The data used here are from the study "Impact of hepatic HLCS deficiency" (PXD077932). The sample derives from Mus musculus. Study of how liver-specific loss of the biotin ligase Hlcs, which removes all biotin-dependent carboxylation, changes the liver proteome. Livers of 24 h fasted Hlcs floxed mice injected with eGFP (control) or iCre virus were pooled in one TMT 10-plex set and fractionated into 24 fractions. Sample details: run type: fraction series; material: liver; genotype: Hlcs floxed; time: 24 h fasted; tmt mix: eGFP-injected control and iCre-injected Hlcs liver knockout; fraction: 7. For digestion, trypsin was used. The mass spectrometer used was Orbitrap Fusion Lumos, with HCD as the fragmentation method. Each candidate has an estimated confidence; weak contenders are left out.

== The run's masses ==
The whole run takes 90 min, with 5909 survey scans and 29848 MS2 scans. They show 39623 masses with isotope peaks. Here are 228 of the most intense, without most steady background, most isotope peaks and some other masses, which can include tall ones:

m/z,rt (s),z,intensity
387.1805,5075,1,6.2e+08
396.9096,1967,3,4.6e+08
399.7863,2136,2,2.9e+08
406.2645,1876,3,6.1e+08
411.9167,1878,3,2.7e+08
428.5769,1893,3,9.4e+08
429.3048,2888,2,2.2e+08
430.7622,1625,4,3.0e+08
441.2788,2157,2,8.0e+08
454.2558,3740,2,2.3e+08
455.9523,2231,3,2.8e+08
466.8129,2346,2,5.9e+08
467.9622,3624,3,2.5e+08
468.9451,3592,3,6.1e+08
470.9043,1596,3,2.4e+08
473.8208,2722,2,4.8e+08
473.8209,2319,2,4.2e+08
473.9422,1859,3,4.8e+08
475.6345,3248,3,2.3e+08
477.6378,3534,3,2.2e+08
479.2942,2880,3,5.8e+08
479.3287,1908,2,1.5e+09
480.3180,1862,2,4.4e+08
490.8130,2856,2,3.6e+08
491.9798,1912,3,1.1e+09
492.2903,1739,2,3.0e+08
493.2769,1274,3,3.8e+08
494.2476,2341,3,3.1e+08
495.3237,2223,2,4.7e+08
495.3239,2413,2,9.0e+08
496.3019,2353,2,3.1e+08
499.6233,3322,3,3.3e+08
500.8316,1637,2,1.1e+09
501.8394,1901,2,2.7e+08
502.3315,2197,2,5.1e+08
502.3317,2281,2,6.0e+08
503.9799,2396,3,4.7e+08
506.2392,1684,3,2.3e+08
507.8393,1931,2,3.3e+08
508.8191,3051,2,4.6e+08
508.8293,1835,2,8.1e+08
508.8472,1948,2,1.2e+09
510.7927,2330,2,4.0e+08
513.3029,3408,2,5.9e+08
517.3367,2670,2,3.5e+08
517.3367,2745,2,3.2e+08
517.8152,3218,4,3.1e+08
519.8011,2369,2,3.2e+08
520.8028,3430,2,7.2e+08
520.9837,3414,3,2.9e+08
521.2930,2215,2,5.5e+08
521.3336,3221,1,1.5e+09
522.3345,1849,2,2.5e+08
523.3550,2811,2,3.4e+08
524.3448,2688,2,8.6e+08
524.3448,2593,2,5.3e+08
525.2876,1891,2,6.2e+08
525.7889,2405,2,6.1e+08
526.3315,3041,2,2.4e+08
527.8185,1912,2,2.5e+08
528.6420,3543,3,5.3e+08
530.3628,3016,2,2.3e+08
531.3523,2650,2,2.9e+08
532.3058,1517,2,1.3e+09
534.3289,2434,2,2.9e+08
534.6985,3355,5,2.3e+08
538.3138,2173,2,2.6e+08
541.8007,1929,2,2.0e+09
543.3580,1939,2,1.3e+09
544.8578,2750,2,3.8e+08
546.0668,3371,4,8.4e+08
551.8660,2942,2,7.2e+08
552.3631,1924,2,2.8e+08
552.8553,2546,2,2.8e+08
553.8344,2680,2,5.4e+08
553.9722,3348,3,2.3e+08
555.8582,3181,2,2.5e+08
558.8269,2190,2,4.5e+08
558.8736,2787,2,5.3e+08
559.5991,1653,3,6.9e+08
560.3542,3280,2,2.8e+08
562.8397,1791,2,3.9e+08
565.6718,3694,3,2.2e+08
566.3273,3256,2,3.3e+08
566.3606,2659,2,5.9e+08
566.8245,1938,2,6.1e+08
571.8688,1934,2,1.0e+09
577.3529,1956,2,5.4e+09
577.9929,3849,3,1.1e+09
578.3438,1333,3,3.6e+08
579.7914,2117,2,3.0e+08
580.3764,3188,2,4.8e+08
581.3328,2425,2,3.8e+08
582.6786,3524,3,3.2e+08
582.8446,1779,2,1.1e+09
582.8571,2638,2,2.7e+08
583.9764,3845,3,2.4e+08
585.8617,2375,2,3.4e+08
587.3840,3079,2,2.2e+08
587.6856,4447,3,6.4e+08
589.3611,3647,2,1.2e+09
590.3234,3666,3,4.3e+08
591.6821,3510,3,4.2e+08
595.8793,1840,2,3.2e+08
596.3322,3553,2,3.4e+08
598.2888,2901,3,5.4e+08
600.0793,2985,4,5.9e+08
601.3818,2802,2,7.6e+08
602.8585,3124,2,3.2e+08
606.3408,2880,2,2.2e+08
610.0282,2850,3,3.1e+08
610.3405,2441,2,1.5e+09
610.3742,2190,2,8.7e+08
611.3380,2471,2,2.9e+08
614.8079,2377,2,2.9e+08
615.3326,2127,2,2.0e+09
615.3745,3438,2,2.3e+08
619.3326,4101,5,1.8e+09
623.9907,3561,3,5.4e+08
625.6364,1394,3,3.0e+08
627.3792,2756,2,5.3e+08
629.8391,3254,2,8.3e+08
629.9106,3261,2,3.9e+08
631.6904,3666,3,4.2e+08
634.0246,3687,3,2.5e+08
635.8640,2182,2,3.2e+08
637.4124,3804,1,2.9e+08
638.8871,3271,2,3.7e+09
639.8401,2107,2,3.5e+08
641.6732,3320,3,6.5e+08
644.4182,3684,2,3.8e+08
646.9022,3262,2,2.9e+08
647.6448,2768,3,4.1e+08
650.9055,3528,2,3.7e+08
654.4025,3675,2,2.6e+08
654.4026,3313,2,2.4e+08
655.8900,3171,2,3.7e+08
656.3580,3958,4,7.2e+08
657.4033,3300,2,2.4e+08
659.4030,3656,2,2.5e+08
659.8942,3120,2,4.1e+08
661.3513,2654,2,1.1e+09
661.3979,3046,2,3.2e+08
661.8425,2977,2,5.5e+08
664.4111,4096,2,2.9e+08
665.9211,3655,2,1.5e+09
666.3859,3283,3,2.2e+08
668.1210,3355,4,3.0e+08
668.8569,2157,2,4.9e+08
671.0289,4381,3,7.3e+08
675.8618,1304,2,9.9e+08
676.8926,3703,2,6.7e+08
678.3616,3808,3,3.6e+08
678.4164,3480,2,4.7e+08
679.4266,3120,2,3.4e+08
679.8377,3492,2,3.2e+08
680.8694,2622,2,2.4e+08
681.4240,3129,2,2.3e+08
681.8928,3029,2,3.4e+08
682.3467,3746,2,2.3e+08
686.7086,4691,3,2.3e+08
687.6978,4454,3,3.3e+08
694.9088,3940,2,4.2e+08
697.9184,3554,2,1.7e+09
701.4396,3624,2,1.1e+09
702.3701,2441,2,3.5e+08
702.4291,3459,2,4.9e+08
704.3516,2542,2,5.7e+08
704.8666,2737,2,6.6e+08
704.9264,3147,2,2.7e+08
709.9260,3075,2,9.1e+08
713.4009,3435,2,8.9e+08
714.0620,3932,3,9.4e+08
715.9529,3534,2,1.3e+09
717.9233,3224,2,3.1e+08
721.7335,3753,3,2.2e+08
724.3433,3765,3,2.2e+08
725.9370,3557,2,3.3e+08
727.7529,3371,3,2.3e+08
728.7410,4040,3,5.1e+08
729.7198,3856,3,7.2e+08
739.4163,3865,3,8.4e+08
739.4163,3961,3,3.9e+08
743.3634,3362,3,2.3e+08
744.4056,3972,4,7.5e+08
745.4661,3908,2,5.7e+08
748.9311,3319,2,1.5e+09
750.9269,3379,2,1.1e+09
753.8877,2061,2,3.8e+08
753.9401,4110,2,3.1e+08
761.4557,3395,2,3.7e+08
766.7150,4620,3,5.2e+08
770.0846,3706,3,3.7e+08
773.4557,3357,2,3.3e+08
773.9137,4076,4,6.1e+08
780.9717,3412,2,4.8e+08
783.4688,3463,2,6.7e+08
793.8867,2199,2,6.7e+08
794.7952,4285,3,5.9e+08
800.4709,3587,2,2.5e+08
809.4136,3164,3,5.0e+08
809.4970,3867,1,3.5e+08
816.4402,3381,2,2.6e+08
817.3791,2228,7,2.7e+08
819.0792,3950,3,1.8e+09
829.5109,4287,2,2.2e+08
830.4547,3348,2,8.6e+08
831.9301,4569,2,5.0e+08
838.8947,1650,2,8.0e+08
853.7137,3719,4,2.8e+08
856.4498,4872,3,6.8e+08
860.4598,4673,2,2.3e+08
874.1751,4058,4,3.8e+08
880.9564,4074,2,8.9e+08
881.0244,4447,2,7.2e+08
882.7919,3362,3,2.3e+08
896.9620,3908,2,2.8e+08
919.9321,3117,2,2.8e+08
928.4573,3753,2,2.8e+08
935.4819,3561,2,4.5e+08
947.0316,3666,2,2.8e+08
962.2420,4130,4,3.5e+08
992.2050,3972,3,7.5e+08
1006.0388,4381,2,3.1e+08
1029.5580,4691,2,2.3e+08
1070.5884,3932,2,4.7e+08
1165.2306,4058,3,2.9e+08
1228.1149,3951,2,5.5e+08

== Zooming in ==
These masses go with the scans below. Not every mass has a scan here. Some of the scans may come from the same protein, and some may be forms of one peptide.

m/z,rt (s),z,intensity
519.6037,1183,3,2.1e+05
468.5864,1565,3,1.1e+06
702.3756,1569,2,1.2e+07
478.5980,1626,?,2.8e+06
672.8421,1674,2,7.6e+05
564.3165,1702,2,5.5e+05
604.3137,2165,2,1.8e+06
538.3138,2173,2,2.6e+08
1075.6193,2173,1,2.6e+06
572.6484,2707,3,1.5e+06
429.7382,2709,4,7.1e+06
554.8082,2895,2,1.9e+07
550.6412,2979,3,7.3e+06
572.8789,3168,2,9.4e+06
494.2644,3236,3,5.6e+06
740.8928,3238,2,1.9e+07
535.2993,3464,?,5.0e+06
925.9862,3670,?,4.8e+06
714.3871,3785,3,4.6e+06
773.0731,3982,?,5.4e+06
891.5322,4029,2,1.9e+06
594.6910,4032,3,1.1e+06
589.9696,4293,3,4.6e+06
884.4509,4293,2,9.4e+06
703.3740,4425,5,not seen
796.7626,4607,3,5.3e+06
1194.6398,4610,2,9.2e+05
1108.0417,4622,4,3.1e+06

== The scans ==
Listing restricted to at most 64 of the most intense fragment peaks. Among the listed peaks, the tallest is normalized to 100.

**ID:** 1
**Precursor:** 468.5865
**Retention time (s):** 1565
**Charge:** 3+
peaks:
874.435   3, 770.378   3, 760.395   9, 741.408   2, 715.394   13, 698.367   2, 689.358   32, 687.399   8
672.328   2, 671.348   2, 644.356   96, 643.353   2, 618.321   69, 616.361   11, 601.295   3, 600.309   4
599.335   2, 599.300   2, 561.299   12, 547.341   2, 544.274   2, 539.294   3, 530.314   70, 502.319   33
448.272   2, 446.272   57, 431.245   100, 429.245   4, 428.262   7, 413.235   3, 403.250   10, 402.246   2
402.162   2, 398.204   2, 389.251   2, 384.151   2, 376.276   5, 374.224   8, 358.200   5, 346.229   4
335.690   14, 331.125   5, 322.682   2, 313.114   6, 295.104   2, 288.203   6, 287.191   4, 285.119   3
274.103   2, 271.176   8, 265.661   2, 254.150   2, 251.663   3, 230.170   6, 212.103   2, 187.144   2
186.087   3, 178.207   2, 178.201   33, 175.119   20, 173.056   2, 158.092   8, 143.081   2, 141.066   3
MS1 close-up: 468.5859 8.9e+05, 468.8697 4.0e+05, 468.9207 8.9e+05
Annotation: y1 175.119; y2 288.203; y3 389.251; y4 446.272; y5 561.299; y6 618.321; y7 689.358; y8 760.395; y9 874.435; b1 287.191; b2 374.224; b3 431.245; b4 530.314; b5 644.356; b6 715.394; y1-17 158.092; y2-17 271.176; y4-18 428.262; y4-17 429.245; y5-17 544.274; y6-18 600.309; y6-17 601.295; y7-18 671.348; y7-17 672.328; b3-18 413.235; b6-17 698.367; a2 346.229; a3 403.250; a4 502.319; a5 616.361; a6 687.399; int(AA) 143.081; int(GD) 173.056; int(NA) 186.087; int(DGT) 274.103; int(GDGT) 331.125; whole tag 230.170
ID: (+229.16)-GSGVNAAGDGTIR 99%

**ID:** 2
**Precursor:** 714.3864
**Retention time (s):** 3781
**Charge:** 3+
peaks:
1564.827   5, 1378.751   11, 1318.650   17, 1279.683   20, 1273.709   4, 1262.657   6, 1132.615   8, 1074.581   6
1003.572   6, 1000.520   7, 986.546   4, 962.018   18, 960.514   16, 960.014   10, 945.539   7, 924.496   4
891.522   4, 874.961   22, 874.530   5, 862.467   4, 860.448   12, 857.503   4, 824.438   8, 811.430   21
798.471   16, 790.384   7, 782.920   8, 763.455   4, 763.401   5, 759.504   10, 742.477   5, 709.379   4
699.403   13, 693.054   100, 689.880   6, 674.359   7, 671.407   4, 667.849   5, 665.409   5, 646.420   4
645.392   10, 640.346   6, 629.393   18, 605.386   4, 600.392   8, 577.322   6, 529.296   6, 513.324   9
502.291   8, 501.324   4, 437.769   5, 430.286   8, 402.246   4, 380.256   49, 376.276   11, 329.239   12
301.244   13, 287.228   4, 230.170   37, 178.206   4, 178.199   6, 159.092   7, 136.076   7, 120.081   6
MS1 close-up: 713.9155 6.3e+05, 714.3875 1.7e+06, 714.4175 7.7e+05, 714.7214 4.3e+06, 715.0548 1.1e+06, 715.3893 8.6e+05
Annotation: y1 376.276; y4 646.420; y5 759.504; y5(2+) 380.256; y6 874.530; y6(2+) 437.769; y7 1003.572; y7(2+) 502.291; y8 1132.615; y9 1279.683; y9(2+) 640.346; y10 1378.751; y10(2+) 689.880; y11 1564.827; y11(2+) 782.920; b1 329.239; b2 430.286; b3 577.322; b4 763.401; b5 862.467; y4-17 629.393; y5-17 742.477; y6-17 857.503; y7-17 986.546; y9-17 1262.657; b3-64 513.324; b4-64 699.403; b5-64 798.471; b6-64 945.539; b7-64 1074.581; b9-64 1318.650; a1 301.244; prec-64(3+) 693.054; imm. F 120.081; imm. W 159.092; whole tag 230.170
ID: (+229.16)-VTM(+15.99)WVFEEDIGGRK(+229.16) 99%

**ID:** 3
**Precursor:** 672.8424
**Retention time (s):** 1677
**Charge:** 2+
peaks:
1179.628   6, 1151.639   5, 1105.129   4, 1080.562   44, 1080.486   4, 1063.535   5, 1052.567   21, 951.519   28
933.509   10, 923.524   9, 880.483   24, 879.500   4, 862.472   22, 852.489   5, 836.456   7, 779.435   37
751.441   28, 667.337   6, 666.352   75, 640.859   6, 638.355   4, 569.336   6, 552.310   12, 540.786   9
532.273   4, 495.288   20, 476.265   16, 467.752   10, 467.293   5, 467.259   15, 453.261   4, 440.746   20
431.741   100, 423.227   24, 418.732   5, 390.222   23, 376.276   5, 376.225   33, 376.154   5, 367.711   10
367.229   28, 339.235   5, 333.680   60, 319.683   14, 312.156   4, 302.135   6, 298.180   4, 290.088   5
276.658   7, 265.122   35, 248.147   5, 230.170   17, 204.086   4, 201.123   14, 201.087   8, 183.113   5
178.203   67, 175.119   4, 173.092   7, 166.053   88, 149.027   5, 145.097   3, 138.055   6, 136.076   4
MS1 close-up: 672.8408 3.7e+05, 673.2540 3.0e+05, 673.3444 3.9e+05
Annotation: y1 166.053; y2 265.122; b1 367.229; b2 495.288; b3 552.310; b4 666.352; b5 779.435; b5(2+) 390.222; b6 880.483; b6(2+) 440.746; b7 951.519; b7(2+) 476.265; b8 1080.562; b8(2+) 540.786; b9 1179.628; y2-64 201.123; y3-18 376.154; b6-18 862.472; b6-18(2+) 431.741; b7-18 933.509; b7-18(2+) 467.259; b7-17(2+) 467.752; b8-17 1063.535; b8-17(2+) 532.273; a1 339.235; a2 467.293; a4 638.355; a5 751.441; a6 852.489; a7 923.524; a8 1052.567; a9 1151.639; int(TA-28) 145.097; int(TA) 173.092; int(AE) 201.087; int(TAE) 302.135; whole tag 230.170
ID: (+229.16)-HQGNITAEVM(+15.99) 99%

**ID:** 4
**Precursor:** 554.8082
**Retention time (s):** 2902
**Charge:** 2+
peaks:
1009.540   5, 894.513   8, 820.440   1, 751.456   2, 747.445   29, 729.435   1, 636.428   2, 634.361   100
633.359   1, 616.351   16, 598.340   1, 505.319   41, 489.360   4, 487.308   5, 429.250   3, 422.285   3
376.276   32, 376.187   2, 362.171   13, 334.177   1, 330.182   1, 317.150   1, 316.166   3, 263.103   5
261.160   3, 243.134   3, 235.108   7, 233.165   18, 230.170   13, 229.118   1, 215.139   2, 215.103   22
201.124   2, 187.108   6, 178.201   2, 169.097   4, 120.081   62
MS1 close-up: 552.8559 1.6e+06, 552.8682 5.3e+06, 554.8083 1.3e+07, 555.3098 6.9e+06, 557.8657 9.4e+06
Annotation: y1 376.276; y2 505.319; y3 634.361; y4 747.445; y5 894.513; y6 1009.540; b2 215.103; b3 362.171; y2-18 487.308; y3-18 616.351; y4-18 729.435; a2 187.108; a3 334.177; int(IE-28) 215.139; int(FI-28) 233.165; int(DF-28) 235.108; int(IE) 243.134; int(FI) 261.160; int(DF) 263.103; int(DFI) 376.187; imm. F 120.081; whole tag 230.170
ID: VDFIEEK(+229.16) 99%

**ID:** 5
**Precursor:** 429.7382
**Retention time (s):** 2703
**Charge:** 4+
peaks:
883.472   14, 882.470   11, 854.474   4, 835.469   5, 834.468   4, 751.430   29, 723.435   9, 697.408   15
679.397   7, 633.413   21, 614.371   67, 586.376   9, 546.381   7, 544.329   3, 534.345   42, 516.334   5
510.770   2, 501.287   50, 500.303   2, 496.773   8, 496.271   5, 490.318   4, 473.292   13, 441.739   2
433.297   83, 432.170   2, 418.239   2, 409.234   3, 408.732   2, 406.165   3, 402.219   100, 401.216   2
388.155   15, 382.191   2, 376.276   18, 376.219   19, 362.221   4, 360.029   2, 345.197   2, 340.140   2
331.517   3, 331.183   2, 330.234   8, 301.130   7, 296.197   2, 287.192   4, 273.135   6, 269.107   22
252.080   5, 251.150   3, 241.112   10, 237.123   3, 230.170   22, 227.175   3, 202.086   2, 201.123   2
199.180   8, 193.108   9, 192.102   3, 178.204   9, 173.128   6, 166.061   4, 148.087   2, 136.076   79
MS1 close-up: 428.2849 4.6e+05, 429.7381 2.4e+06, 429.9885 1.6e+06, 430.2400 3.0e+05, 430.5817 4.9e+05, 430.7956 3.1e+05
Annotation: y1 376.276; y2 433.297; y3 534.345; y4 697.408; y5 834.468; b1 287.192; b2 402.219; b3 501.287; b4 614.371; b5 751.430; b5(2+) 376.219; b6 882.470; b6(2+) 441.739; y3-18 516.334; y4-18 679.397; y5-18(2+) 408.732; a3 473.292; a4 586.376; a5 723.435; a6 854.474; int(HM-28) 241.112; int(LH) 251.150; int(HM) 269.107; int(HY-28) 273.135; int(HY) 301.130; int(LHM) 382.191; int(HMH) 406.165; int(MHY) 432.170; imm. Y 136.076; whole tag 230.170
ID: (+229.16)-GDVLHMHYTGK(+229.16) 99%

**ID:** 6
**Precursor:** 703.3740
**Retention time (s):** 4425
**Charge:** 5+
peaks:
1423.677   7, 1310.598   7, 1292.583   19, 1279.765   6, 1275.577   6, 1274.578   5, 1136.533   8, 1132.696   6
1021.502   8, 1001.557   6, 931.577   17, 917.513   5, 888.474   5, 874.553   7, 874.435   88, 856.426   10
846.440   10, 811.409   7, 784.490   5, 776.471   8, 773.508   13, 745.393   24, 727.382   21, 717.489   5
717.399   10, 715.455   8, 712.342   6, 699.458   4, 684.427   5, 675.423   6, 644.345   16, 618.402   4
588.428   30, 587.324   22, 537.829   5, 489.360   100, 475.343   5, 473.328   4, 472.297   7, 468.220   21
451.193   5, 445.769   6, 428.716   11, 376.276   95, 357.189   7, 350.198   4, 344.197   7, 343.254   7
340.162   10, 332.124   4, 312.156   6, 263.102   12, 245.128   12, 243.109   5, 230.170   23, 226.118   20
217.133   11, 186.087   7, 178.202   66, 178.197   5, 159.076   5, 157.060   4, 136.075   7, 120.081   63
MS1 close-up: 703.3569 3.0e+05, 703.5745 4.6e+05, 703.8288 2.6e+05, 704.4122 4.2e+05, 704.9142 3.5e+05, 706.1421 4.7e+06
Annotation: y1 376.276; y2 489.360; y3 588.428; y5 773.508; y6 874.553; y7 931.577; b1 343.254; b2 472.297; b3 587.324; b4 644.345; b5 745.393; b6 874.435; b7 1021.502; b8 1136.533; b10 1310.598; b11 1423.677; y4-17 699.458; b5-18 727.382; b6-18 856.426; b10-18 1292.583; a5 717.399; a6 846.440; int(GT) 159.076; int(GQ) 186.087; int(PF-28) 217.133; int(PQ) 226.118; int(QN) 243.109; int(PF) 245.128; int(FD) 263.102; int(PQN) 340.162; int(PFV) 344.197; int(PQNQ) 468.220; int(PQNQPF) 712.342; imm. F 120.081; whole tag 230.170
ID: (+229.16)-LEDGTEFDSSLPQNQPFVFSLGTGQVIK(+229.16) selected as M+1 98%

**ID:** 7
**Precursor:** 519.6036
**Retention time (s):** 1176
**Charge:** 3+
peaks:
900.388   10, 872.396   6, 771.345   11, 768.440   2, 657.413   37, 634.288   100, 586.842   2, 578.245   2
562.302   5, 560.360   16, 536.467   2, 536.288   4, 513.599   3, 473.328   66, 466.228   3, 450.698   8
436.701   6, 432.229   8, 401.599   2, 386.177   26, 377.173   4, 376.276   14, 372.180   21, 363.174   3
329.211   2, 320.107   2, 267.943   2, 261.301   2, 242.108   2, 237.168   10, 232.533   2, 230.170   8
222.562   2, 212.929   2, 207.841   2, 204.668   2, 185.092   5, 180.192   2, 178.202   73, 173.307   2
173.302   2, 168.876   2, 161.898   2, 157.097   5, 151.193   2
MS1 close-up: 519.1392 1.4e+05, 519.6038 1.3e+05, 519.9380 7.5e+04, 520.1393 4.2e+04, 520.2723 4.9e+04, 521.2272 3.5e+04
Annotation: y1 376.276; y2 473.328; y2(2+) 237.168; y3 560.360; y4 657.413; y4(2+) 329.211; b2 432.229; b4 634.288; b5 771.345; b5(2+) 386.177; b6 900.388; b6(2+) 450.698; y5-18 768.440; b5-18(2+) 377.173; a6 872.396; prec-18(3+) 513.599; int(PS-28) 157.097; int(PS) 185.092; whole tag 230.170
ID: (+229.16)-SDSDHEPSPK(+229.16) 99%

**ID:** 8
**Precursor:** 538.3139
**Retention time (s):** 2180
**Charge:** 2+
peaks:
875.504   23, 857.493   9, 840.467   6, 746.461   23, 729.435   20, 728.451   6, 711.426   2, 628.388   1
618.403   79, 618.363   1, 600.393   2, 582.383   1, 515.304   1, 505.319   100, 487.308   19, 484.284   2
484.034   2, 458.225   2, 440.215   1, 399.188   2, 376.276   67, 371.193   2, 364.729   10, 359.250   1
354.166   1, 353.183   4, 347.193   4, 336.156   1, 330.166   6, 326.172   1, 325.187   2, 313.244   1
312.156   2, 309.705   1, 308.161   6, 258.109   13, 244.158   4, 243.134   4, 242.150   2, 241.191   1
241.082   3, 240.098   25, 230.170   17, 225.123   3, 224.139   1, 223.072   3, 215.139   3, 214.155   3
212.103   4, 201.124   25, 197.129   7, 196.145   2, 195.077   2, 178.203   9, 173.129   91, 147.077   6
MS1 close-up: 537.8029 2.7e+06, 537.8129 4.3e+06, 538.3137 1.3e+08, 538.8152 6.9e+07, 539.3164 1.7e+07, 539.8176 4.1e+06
Annotation: y1 376.276; y2 505.319; y3 618.403; y4 746.461; y5 875.504; b2 201.124; b3 330.166; b4 458.225; y1-17 359.250; y2-18 487.308; y3-18 600.393; y4-18 728.451; y4-17 729.435; y4-18(2+) 364.729; y5-18 857.493; b3-18 312.156; b4-18 440.215; a2 173.129; int(QL-28) 214.155; int(IE-28) 215.139; int(IE-18) 225.123; int(EQ-18) 240.098; int(QL) 242.150; int(IE) 243.134; int(EQ) 258.109; int(IEQ-18) 353.183; int(IEQ) 371.193; whole tag 230.170
ID: SIEQLEK(+229.16) 99%

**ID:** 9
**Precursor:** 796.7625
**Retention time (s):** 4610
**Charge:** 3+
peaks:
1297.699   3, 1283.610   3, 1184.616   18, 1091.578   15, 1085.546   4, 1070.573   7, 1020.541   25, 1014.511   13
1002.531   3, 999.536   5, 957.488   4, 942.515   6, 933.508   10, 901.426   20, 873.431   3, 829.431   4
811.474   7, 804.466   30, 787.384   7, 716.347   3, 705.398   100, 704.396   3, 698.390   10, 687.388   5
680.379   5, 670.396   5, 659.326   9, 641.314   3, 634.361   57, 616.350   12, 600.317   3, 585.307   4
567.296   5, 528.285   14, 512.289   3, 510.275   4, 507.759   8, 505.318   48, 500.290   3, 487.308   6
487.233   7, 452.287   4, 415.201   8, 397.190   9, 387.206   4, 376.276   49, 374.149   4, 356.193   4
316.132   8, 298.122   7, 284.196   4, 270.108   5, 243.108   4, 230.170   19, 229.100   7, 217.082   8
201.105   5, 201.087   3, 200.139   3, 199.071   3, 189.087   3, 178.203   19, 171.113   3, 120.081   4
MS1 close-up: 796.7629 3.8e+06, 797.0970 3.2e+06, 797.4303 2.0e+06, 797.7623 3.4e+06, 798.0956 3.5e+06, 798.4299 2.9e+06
Annotation: y1 376.276; y2 505.318; y3 634.361; y4 705.398; y5 804.466; y6 933.508; y7 1020.541; y8 1091.578; b2 171.113; b3 284.196; b5 512.289; b7 698.390; b8 811.474; b9 942.515; b10 999.536; b11 1070.573; b12 1184.616; b13 1297.699; y2-18 487.308; y3-18 616.350; y4-18 687.388; y7-18 1002.531; b7-18 680.379; a7 670.396; int(SE-28) 189.087; int(SE-18) 199.071; int(AE) 201.087; int(PM-28) 201.105; int(SE) 217.082; int(PM) 229.100; int(GAN) 243.108; int(PMS-18) 298.122; int(PMS) 316.132; int(GANI) 356.193; int(MGAN) 374.149; int(PMSV) 415.201; int(PMSVL) 528.285; int(PMSVLM) 659.326; whole tag 230.170
ID: LGIPMSVLMGANIASEVAEEK(+229.16) 99%

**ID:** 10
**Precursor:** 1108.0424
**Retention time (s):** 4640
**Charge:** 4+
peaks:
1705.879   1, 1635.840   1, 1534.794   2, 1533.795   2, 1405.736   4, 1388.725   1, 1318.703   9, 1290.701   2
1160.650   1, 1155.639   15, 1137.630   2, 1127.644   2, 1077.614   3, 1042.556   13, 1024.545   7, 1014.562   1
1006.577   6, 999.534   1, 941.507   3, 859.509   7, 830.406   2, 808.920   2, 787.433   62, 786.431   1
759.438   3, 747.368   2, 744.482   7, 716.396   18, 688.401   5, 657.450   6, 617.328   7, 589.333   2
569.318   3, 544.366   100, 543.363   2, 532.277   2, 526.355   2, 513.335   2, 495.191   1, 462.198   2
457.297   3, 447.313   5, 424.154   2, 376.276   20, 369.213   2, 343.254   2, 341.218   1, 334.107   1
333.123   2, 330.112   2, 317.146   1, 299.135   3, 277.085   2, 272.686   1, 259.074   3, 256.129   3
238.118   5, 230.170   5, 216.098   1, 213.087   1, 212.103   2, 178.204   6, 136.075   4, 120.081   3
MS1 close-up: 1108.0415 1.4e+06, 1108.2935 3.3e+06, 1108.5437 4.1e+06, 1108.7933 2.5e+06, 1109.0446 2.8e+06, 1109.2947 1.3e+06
Annotation: y1 376.276; y2 447.313; y3 544.366; y3(2+) 272.686; y4 657.450; y5 744.482; y6 859.509; y7 1006.577; y8 1077.614; b1 343.254; b2 457.297; b3 617.328; b4 716.396; b5 787.433; b7 941.507; b8 1042.556; b9 1155.639; b10 1318.703; b11 1405.736; b12 1533.795; b14 1705.879; y3-18 526.355; y9-64 1160.650; b8-18 1024.545; b9-18 1137.630; a3 589.333; a4 688.401; a5 759.438; a8 1014.562; a9 1127.644; a10 1290.701; int(SQ) 216.098; int(PGT-18) 238.118; int(PGT) 256.129; int(EM(+15.99)-18) 259.074; int(EM(+15.99)) 277.085; int(SQT-18) 299.135; int(SQT) 317.146; int(M(+15.99)GQ) 333.123; int(GEM(+15.99)) 334.107; int(PGTI) 369.213; int(FEM(+15.99)) 424.154; int(FEM(+15.99)A) 495.191; int(PGTIY) 532.277; imm. F 120.081; imm. Y 136.075; whole tag 230.170; b12 isotope 1534.794
ID: (+229.16)-INC(+57.02)VAPGTIYSQTAVDNYGEM(+15.99)GQTLFEM(+15.99)AFDSIPAK(+229.16) 99%

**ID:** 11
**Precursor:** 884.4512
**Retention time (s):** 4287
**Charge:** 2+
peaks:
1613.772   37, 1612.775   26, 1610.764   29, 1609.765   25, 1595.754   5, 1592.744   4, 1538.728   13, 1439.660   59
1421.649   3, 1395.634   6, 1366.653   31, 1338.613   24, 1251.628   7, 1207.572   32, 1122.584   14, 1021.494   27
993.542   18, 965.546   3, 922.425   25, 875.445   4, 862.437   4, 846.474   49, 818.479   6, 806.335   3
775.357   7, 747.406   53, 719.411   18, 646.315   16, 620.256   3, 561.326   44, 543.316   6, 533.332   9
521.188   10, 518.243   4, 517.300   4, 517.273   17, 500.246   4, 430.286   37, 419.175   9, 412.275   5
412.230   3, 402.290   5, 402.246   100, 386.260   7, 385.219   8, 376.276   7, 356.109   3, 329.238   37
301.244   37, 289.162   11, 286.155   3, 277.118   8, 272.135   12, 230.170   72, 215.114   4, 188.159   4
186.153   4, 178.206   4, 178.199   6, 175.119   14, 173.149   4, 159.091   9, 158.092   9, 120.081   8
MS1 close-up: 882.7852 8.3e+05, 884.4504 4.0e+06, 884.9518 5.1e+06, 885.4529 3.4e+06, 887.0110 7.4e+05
Annotation: y1 175.119; y3 289.162; y4 402.246; y5 517.273; y6 646.315; y7 775.357; y8 922.425; y9 1021.494; y10 1207.572; y11 1338.613; y12 1439.660; b1 329.238; b2 430.286; b3 561.326; b4 747.406; b5 846.474; b6 993.542; b7 1122.584; b8 1251.628; b9 1366.653; y1-17 158.092; y2-17 215.114; y3-17 272.135; y4-17 385.219; y5-17 500.246; y12-18 1421.649; b2-18 412.275; b3-18 543.316; a1 301.244; a2 402.290; a3 533.332; a4 719.411; a5 818.479; a6 965.546; prec-18(2+) 875.445; int(FE) 277.118; int(WV) 286.155; int(TMW) 419.175; int(TMWV) 518.243; int(FEED) 521.188; imm. F 120.081; imm. W 159.091; whole tag 230.170
ID: (+229.16)-VTMWVFEEDIGGR 99%

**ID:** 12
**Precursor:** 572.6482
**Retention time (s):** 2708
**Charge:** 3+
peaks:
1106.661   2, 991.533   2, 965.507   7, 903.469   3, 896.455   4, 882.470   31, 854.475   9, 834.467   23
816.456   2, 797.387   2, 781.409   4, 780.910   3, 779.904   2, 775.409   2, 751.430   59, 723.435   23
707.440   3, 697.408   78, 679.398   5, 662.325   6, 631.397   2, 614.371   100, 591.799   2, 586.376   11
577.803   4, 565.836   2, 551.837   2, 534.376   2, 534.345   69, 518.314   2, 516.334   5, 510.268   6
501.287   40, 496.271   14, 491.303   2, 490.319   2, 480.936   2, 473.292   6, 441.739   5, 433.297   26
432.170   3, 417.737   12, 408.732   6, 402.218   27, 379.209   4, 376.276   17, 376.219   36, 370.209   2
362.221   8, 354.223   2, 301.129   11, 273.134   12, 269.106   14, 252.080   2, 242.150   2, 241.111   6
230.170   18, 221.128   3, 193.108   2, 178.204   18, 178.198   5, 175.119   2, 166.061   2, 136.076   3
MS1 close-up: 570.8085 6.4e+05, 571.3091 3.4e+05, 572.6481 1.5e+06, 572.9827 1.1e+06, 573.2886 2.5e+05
The same neutral mass as scan 5, at another charge and at about the same time. Shared peaks include scan 5's b5(2+), b6, b6(2+), y1, y2, y3, y4 and y5.
Annotation: y1 376.276; y2 433.297; y3 534.345; y4 697.408; y5 834.467; y5(2+) 417.737; y6 965.507; b2 402.218; b3 501.287; b4 614.371; b5 751.430; b5(2+) 376.219; b6 882.470; b6(2+) 441.739; b7(2+) 510.268; b8(2+) 591.799; y3-18 516.334; y4-18 679.398; y5-18 816.456; y5-18(2+) 408.732; a3 473.292; a4 586.376; a5 723.435; a6 854.475; int(HM-28) 241.111; int(HM) 269.106; int(HY-28) 273.134; int(HY) 301.129; int(MHY) 432.170; imm. Y 136.076; whole tag 230.170
ID: (+229.16)-GDVLHMHYTGK(+229.16) 99%

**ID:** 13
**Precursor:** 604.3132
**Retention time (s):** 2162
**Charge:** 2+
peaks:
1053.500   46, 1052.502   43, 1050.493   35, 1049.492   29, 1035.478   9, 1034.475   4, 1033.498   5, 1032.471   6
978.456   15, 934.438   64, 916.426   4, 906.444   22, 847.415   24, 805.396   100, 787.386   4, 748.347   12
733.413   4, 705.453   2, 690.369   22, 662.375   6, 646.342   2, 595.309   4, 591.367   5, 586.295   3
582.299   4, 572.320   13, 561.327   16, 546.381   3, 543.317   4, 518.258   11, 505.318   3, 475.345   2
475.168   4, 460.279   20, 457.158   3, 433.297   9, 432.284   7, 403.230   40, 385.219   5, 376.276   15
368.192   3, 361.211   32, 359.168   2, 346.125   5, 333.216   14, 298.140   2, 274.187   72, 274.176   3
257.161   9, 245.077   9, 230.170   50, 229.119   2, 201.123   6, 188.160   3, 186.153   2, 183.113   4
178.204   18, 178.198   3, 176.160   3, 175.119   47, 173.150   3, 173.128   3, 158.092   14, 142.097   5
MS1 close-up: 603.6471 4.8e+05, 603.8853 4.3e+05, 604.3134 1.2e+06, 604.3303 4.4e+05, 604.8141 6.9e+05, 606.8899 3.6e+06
Annotation: y1 175.119; y2 274.187; y3 403.230; y4 518.258; y6 748.347; y7 847.415; b1 361.211; b2 460.279; b3 561.327; b4 690.369; b5 805.396; b6 934.438; b7 1033.498; y1-17 158.092; y2-17 257.161; y3-18 385.219; b3-18 543.317; b5-18 787.386; b6-18 916.426; a1 333.216; a2 432.284; a4 662.375; a6 906.444; prec-18(2+) 595.309; int(VT-28) 173.128; int(VT-18) 183.113; int(VT) 201.123; int(EV) 229.119; int(ED) 245.077; int(TED) 346.125; int(TEDE) 475.168; whole tag 230.170
ID: (+229.16)-MVTEDEVR 99%

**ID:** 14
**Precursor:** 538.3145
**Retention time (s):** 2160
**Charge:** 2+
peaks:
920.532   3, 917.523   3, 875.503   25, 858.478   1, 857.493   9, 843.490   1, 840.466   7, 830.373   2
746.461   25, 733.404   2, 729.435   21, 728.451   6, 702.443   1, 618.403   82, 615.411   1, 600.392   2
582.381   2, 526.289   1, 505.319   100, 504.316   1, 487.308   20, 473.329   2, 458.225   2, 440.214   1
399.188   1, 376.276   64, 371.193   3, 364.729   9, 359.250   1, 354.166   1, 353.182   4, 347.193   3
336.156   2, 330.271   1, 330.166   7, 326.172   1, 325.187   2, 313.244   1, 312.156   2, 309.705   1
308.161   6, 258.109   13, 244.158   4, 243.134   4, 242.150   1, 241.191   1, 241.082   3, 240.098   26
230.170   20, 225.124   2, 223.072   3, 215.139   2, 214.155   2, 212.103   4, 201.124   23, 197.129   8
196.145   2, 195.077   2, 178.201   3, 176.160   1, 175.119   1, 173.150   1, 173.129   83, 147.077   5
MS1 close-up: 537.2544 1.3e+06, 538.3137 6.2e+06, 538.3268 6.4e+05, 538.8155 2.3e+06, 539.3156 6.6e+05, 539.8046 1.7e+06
The same precursor as scan 8 and at about the same time. Shared peaks include that scan's b2, b3, b4, y1, y2, y3, y4 and y5.
Annotation: y1 376.276; y2 505.319; y3 618.403; y4 746.461; y5 875.503; b2 201.124; b3 330.166; b4 458.225; y1-17 359.250; y2-18 487.308; y3-18 600.392; y4-18 728.451; y4-17 729.435; y4-18(2+) 364.729; y5-18 857.493; y5-17 858.478; b3-18 312.156; b4-18 440.214; a2 173.129; int(QL-28) 214.155; int(IE-28) 215.139; int(IE-18) 225.124; int(EQ-18) 240.098; int(QL) 242.150; int(IE) 243.134; int(EQ) 258.109; int(IEQ-18) 353.182; int(IEQ) 371.193; whole tag 230.170
ID: SIEQLEK(+229.16) 99%

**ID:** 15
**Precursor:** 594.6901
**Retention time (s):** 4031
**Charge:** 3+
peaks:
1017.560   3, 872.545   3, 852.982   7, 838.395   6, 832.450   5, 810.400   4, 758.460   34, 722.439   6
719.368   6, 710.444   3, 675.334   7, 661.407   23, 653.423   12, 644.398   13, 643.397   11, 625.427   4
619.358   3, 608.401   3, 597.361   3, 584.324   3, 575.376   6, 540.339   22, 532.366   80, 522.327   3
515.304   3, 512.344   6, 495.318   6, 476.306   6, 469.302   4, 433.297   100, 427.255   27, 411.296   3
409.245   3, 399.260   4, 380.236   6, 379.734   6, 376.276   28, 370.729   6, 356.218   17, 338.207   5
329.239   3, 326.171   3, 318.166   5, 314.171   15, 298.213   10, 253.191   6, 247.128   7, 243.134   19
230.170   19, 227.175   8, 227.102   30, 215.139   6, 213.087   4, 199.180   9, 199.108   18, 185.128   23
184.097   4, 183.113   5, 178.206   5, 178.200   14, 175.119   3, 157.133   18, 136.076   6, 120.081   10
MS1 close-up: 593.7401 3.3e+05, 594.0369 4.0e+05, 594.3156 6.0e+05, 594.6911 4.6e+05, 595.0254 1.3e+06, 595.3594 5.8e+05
Annotation: y1 376.276; y2 433.297; y3 532.366; y4 661.407; y5 758.460; y5(2+) 379.734; b2 185.128; b3 298.213; b4 427.255; b5 540.339; b6 653.423; y4-18 643.397; y5-18(2+) 370.729; b4-18 409.245; b5-18 522.327; a2 157.133; a4 399.260; a5 512.344; a6 625.427; int(PE-28) 199.108; int(LL-28) 199.180; int(LE-28) 215.139; int(PE) 227.102; int(LL) 227.175; int(LE) 243.134; int(ALE) 314.171; int(PEV) 326.171; int(LEL-18) 338.207; int(LEL) 356.218; int(LELL) 469.302; whole tag 230.170
ID: IALELLIGSNPEVGK(+229.16) 99%

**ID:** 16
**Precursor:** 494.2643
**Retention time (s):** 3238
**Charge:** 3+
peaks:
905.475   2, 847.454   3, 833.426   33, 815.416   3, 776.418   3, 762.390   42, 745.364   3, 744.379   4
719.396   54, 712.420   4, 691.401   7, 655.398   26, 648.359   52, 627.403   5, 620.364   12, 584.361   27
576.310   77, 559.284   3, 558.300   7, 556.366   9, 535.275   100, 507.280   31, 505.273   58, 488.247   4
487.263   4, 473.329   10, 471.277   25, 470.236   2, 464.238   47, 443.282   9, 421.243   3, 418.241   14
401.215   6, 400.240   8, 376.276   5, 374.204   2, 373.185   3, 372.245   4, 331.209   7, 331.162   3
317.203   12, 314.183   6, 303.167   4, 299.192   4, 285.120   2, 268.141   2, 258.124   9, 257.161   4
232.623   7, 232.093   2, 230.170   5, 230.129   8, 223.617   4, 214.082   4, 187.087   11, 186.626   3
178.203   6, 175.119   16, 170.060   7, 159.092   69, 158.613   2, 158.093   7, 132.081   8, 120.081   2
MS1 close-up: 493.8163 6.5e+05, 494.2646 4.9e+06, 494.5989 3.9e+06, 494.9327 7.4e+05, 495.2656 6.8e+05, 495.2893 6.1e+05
Annotation: y1 175.119; y3 331.209; y4 418.241; y5 505.273; y6 576.310; y7 762.390; y8 833.426; b1 317.203; b2 464.238; b3 535.275; b4 648.359; b5 719.396; b6 905.475; y1-17 158.093; y2-17 257.161; y3-17 314.183; y4-17 401.215; y5-18 487.263; y5-17 488.247; y6-18 558.300; y6-17 559.284; y7-18 744.379; y7-17 745.364; y7-17(2+) 373.185; y8-18 815.416; b2-64 400.240; b3-64 471.277; b4-64 584.361; b5-64 655.398; a3 507.280; a4 620.364; a5 691.401; int(SSG-18) 214.082; int(AW-28) 230.129; int(SSG) 232.093; int(AW) 258.124; int(SSGV) 331.162; imm. W 159.092; whole tag 230.170
ID: (+229.16)-SM(+15.99)ALAWASSGVR 99%

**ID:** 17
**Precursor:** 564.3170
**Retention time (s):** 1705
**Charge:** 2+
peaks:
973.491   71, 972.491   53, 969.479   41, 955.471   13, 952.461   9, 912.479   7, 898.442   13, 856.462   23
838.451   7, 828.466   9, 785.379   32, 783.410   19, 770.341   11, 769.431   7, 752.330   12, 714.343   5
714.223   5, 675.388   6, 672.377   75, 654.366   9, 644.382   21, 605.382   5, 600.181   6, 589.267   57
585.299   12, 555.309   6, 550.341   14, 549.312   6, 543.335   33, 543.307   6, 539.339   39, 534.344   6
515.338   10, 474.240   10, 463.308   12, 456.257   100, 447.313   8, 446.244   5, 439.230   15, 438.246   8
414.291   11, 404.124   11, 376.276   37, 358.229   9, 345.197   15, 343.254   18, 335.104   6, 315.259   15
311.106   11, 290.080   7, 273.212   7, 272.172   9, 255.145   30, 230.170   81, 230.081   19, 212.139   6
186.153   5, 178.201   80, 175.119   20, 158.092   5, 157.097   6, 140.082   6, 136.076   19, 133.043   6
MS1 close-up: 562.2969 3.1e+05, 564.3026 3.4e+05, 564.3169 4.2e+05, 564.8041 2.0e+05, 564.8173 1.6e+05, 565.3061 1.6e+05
Annotation: y1 175.119; y2 272.172; y4 456.257; y5 585.299; y6 714.343; y7 785.379; b1 343.254; b2 414.291; b3 543.335; b4 672.377; b5 769.431; b6 856.462; y1-17 158.092; y2-17 255.145; y4-18 438.246; y4-17 439.230; b4-18 654.366; b6-18 838.451; a1 315.259; a3 515.338; a4 644.382; a6 828.466; prec-18(2+) 555.309; whole tag 230.170
ID: (+229.16)-IAEEPSPR 99%

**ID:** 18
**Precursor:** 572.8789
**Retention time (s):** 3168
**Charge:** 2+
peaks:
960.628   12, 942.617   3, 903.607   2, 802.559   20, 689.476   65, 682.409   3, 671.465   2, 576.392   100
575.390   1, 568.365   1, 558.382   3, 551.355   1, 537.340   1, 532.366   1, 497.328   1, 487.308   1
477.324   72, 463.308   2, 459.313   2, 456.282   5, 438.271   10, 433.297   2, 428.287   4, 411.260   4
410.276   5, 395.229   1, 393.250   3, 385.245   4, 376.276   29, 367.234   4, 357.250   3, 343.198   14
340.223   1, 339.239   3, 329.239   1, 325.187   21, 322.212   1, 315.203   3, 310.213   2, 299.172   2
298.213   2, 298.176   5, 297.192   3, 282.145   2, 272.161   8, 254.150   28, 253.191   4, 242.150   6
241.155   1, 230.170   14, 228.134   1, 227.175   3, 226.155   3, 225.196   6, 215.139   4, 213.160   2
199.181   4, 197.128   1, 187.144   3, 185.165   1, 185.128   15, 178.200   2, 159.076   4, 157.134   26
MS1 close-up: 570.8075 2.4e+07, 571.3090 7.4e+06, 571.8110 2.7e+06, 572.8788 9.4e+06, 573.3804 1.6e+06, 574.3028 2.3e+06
Annotation: y1 376.276; y2 477.324; y3 576.392; y4 689.476; y5 802.559; y6 903.607; y7 960.628; b2 185.128; b3 242.150; b4 343.198; b5 456.282; y2-18 459.313; y3-18 558.382; y4-18 671.465; y7-18 942.617; b4-18 325.187; b5-18 438.271; b6-18 551.355; a2 157.134; a4 315.203; a5 428.287; int(GT) 159.076; int(IV-28) 185.165; int(TL-28) 187.144; int(TL-18) 197.128; int(LI-28) 199.181; int(IV) 213.160; int(TL) 215.139; int(LI) 227.175; int(IGT-18) 254.150; int(IGT) 272.161; int(IGTL) 385.245; whole tag 230.170
ID: AIGTLIVTK(+229.16) 99%

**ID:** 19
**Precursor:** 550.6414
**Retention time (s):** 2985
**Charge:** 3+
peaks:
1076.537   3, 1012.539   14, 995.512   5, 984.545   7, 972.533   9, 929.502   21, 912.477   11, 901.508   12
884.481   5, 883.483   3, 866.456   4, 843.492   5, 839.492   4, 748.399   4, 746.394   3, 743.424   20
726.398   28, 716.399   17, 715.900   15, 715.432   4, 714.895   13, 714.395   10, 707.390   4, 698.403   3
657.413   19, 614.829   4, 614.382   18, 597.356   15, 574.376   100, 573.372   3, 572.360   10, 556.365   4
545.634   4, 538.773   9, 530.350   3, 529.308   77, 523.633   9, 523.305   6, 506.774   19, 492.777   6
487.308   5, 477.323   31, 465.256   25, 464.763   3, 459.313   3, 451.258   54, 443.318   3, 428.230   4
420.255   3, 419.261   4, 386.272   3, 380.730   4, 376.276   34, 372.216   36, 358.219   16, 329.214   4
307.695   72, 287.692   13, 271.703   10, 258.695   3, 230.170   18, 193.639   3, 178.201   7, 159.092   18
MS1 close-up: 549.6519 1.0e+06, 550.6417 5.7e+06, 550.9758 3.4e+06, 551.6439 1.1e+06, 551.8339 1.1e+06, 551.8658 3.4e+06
Annotation: y1 376.276; y2 477.323; y3 574.376; y3(2+) 287.692; b1 386.272; b1(2+) 193.639; b3 614.382; b3(2+) 307.695; b4 743.424; b4(2+) 372.216; b5 929.502; b5(2+) 465.256; b6 1076.537; b6(2+) 538.773; y2-18 459.313; y3-18 556.365; y4-64 657.413; y5-64 843.492; y6-64 972.533; b3-17 597.356; b4-17 726.398; b5-17 912.477; b6-64 1012.539; a4 715.432; a5 901.508; prec-64(3+) 529.308; imm. W 159.092; whole tag 230.170
ID: (+229.16)-RLDEWM(+15.99)PTK(+229.16) 99%

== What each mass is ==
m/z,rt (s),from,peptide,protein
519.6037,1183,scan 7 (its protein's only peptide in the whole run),(+229.16)-SDSDHEPSPK(+229.16),Pde4c (rests on one peptide)
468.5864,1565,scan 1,(+229.16)-GSGVNAAGDGTIR,Tgm1
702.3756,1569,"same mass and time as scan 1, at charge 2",(+229.16)-GSGVNAAGDGTIR,Tgm1
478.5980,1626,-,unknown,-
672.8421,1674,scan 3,(+229.16)-HQGNITAEVM(+15.99),Scrn2
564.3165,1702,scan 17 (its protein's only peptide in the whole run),(+229.16)-IAEEPSPR,Sh3bp2 (rests on one peptide)
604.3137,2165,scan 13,(+229.16)-MVTEDEVR,Mrpl39
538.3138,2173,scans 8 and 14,SIEQLEK(+229.16),Gpd1
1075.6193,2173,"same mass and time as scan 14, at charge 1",SIEQLEK(+229.16),Gpd1
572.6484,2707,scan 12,(+229.16)-GDVLHMHYTGK(+229.16),Fkbp2
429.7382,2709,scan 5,(+229.16)-GDVLHMHYTGK(+229.16),Fkbp2
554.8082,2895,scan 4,VDFIEEK(+229.16),Mrpl39
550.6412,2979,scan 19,(+229.16)-RLDEWM(+15.99)PTK(+229.16),Mrpl39
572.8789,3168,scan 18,AIGTLIVTK(+229.16),Tgm1
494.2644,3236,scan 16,(+229.16)-SM(+15.99)ALAWASSGVR,Pecr
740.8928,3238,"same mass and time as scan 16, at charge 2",(+229.16)-SM(+15.99)ALAWASSGVR,Pecr
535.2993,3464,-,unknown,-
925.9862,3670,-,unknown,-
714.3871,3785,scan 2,(+229.16)-VTM(+15.99)WVFEEDIGGRK(+229.16),Gpd1
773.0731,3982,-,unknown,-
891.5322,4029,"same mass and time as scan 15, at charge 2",IALELLIGSNPEVGK(+229.16),Tgm1
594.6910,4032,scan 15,IALELLIGSNPEVGK(+229.16),Tgm1
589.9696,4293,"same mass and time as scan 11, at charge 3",(+229.16)-VTMWVFEEDIGGR,Gpd1
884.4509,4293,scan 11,(+229.16)-VTMWVFEEDIGGR,Gpd1
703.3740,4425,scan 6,(+229.16)-LEDGTEFDSSLPQNQPFVFSLGTGQVIK(+229.16) selected as M+1,Fkbp2
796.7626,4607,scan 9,LGIPMSVLMGANIASEVAEEK(+229.16),Gpd1
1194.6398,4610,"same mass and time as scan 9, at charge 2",LGIPMSVLMGANIASEVAEEK(+229.16),Gpd1
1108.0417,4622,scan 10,(+229.16)-INC(+57.02)VAPGTIYSQTAVDNYGEM(+15.99)GQTLFEM(+15.99)AFDSIPAK(+229.16),Pecr

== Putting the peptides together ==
- Scans 1, 15 and 18: 3 peptides of Protein-glutamine gamma-glutamyltransferase K (Tgm1, Q9JLF6). These scans cover residues 93-105, 162-176 and 521-529 of its 815 residues.
- Scans 2, 8, 9, 11 and 14: 4 peptides of Glycerol-3-phosphate dehydrogenase [NAD(+)], cytoplasmic (Gpd1, P13707). These scans cover residues 36-49, 140-160 and 283-289 of its 349 residues.
- Scans 4, 13 and 19: 3 peptides of Large ribosomal subunit protein mL39 (Mrpl39, Q9JKF7). These scans cover residues 185-193, 234-240 and 320-327 of its 336 residues.
- Scans 5, 6 and 12: 2 peptides of Peptidyl-prolyl cis-trans isomerase FKBP2 (Fkbp2, P45878). These scans cover residues 47-85 of its 140 residues.
- Scans 10 and 16: 2 peptides of Peroxisomal trans-2-enoyl-CoA reductase (Pecr, Q99MZ7). These scans cover residues 184-231 of its 303 residues.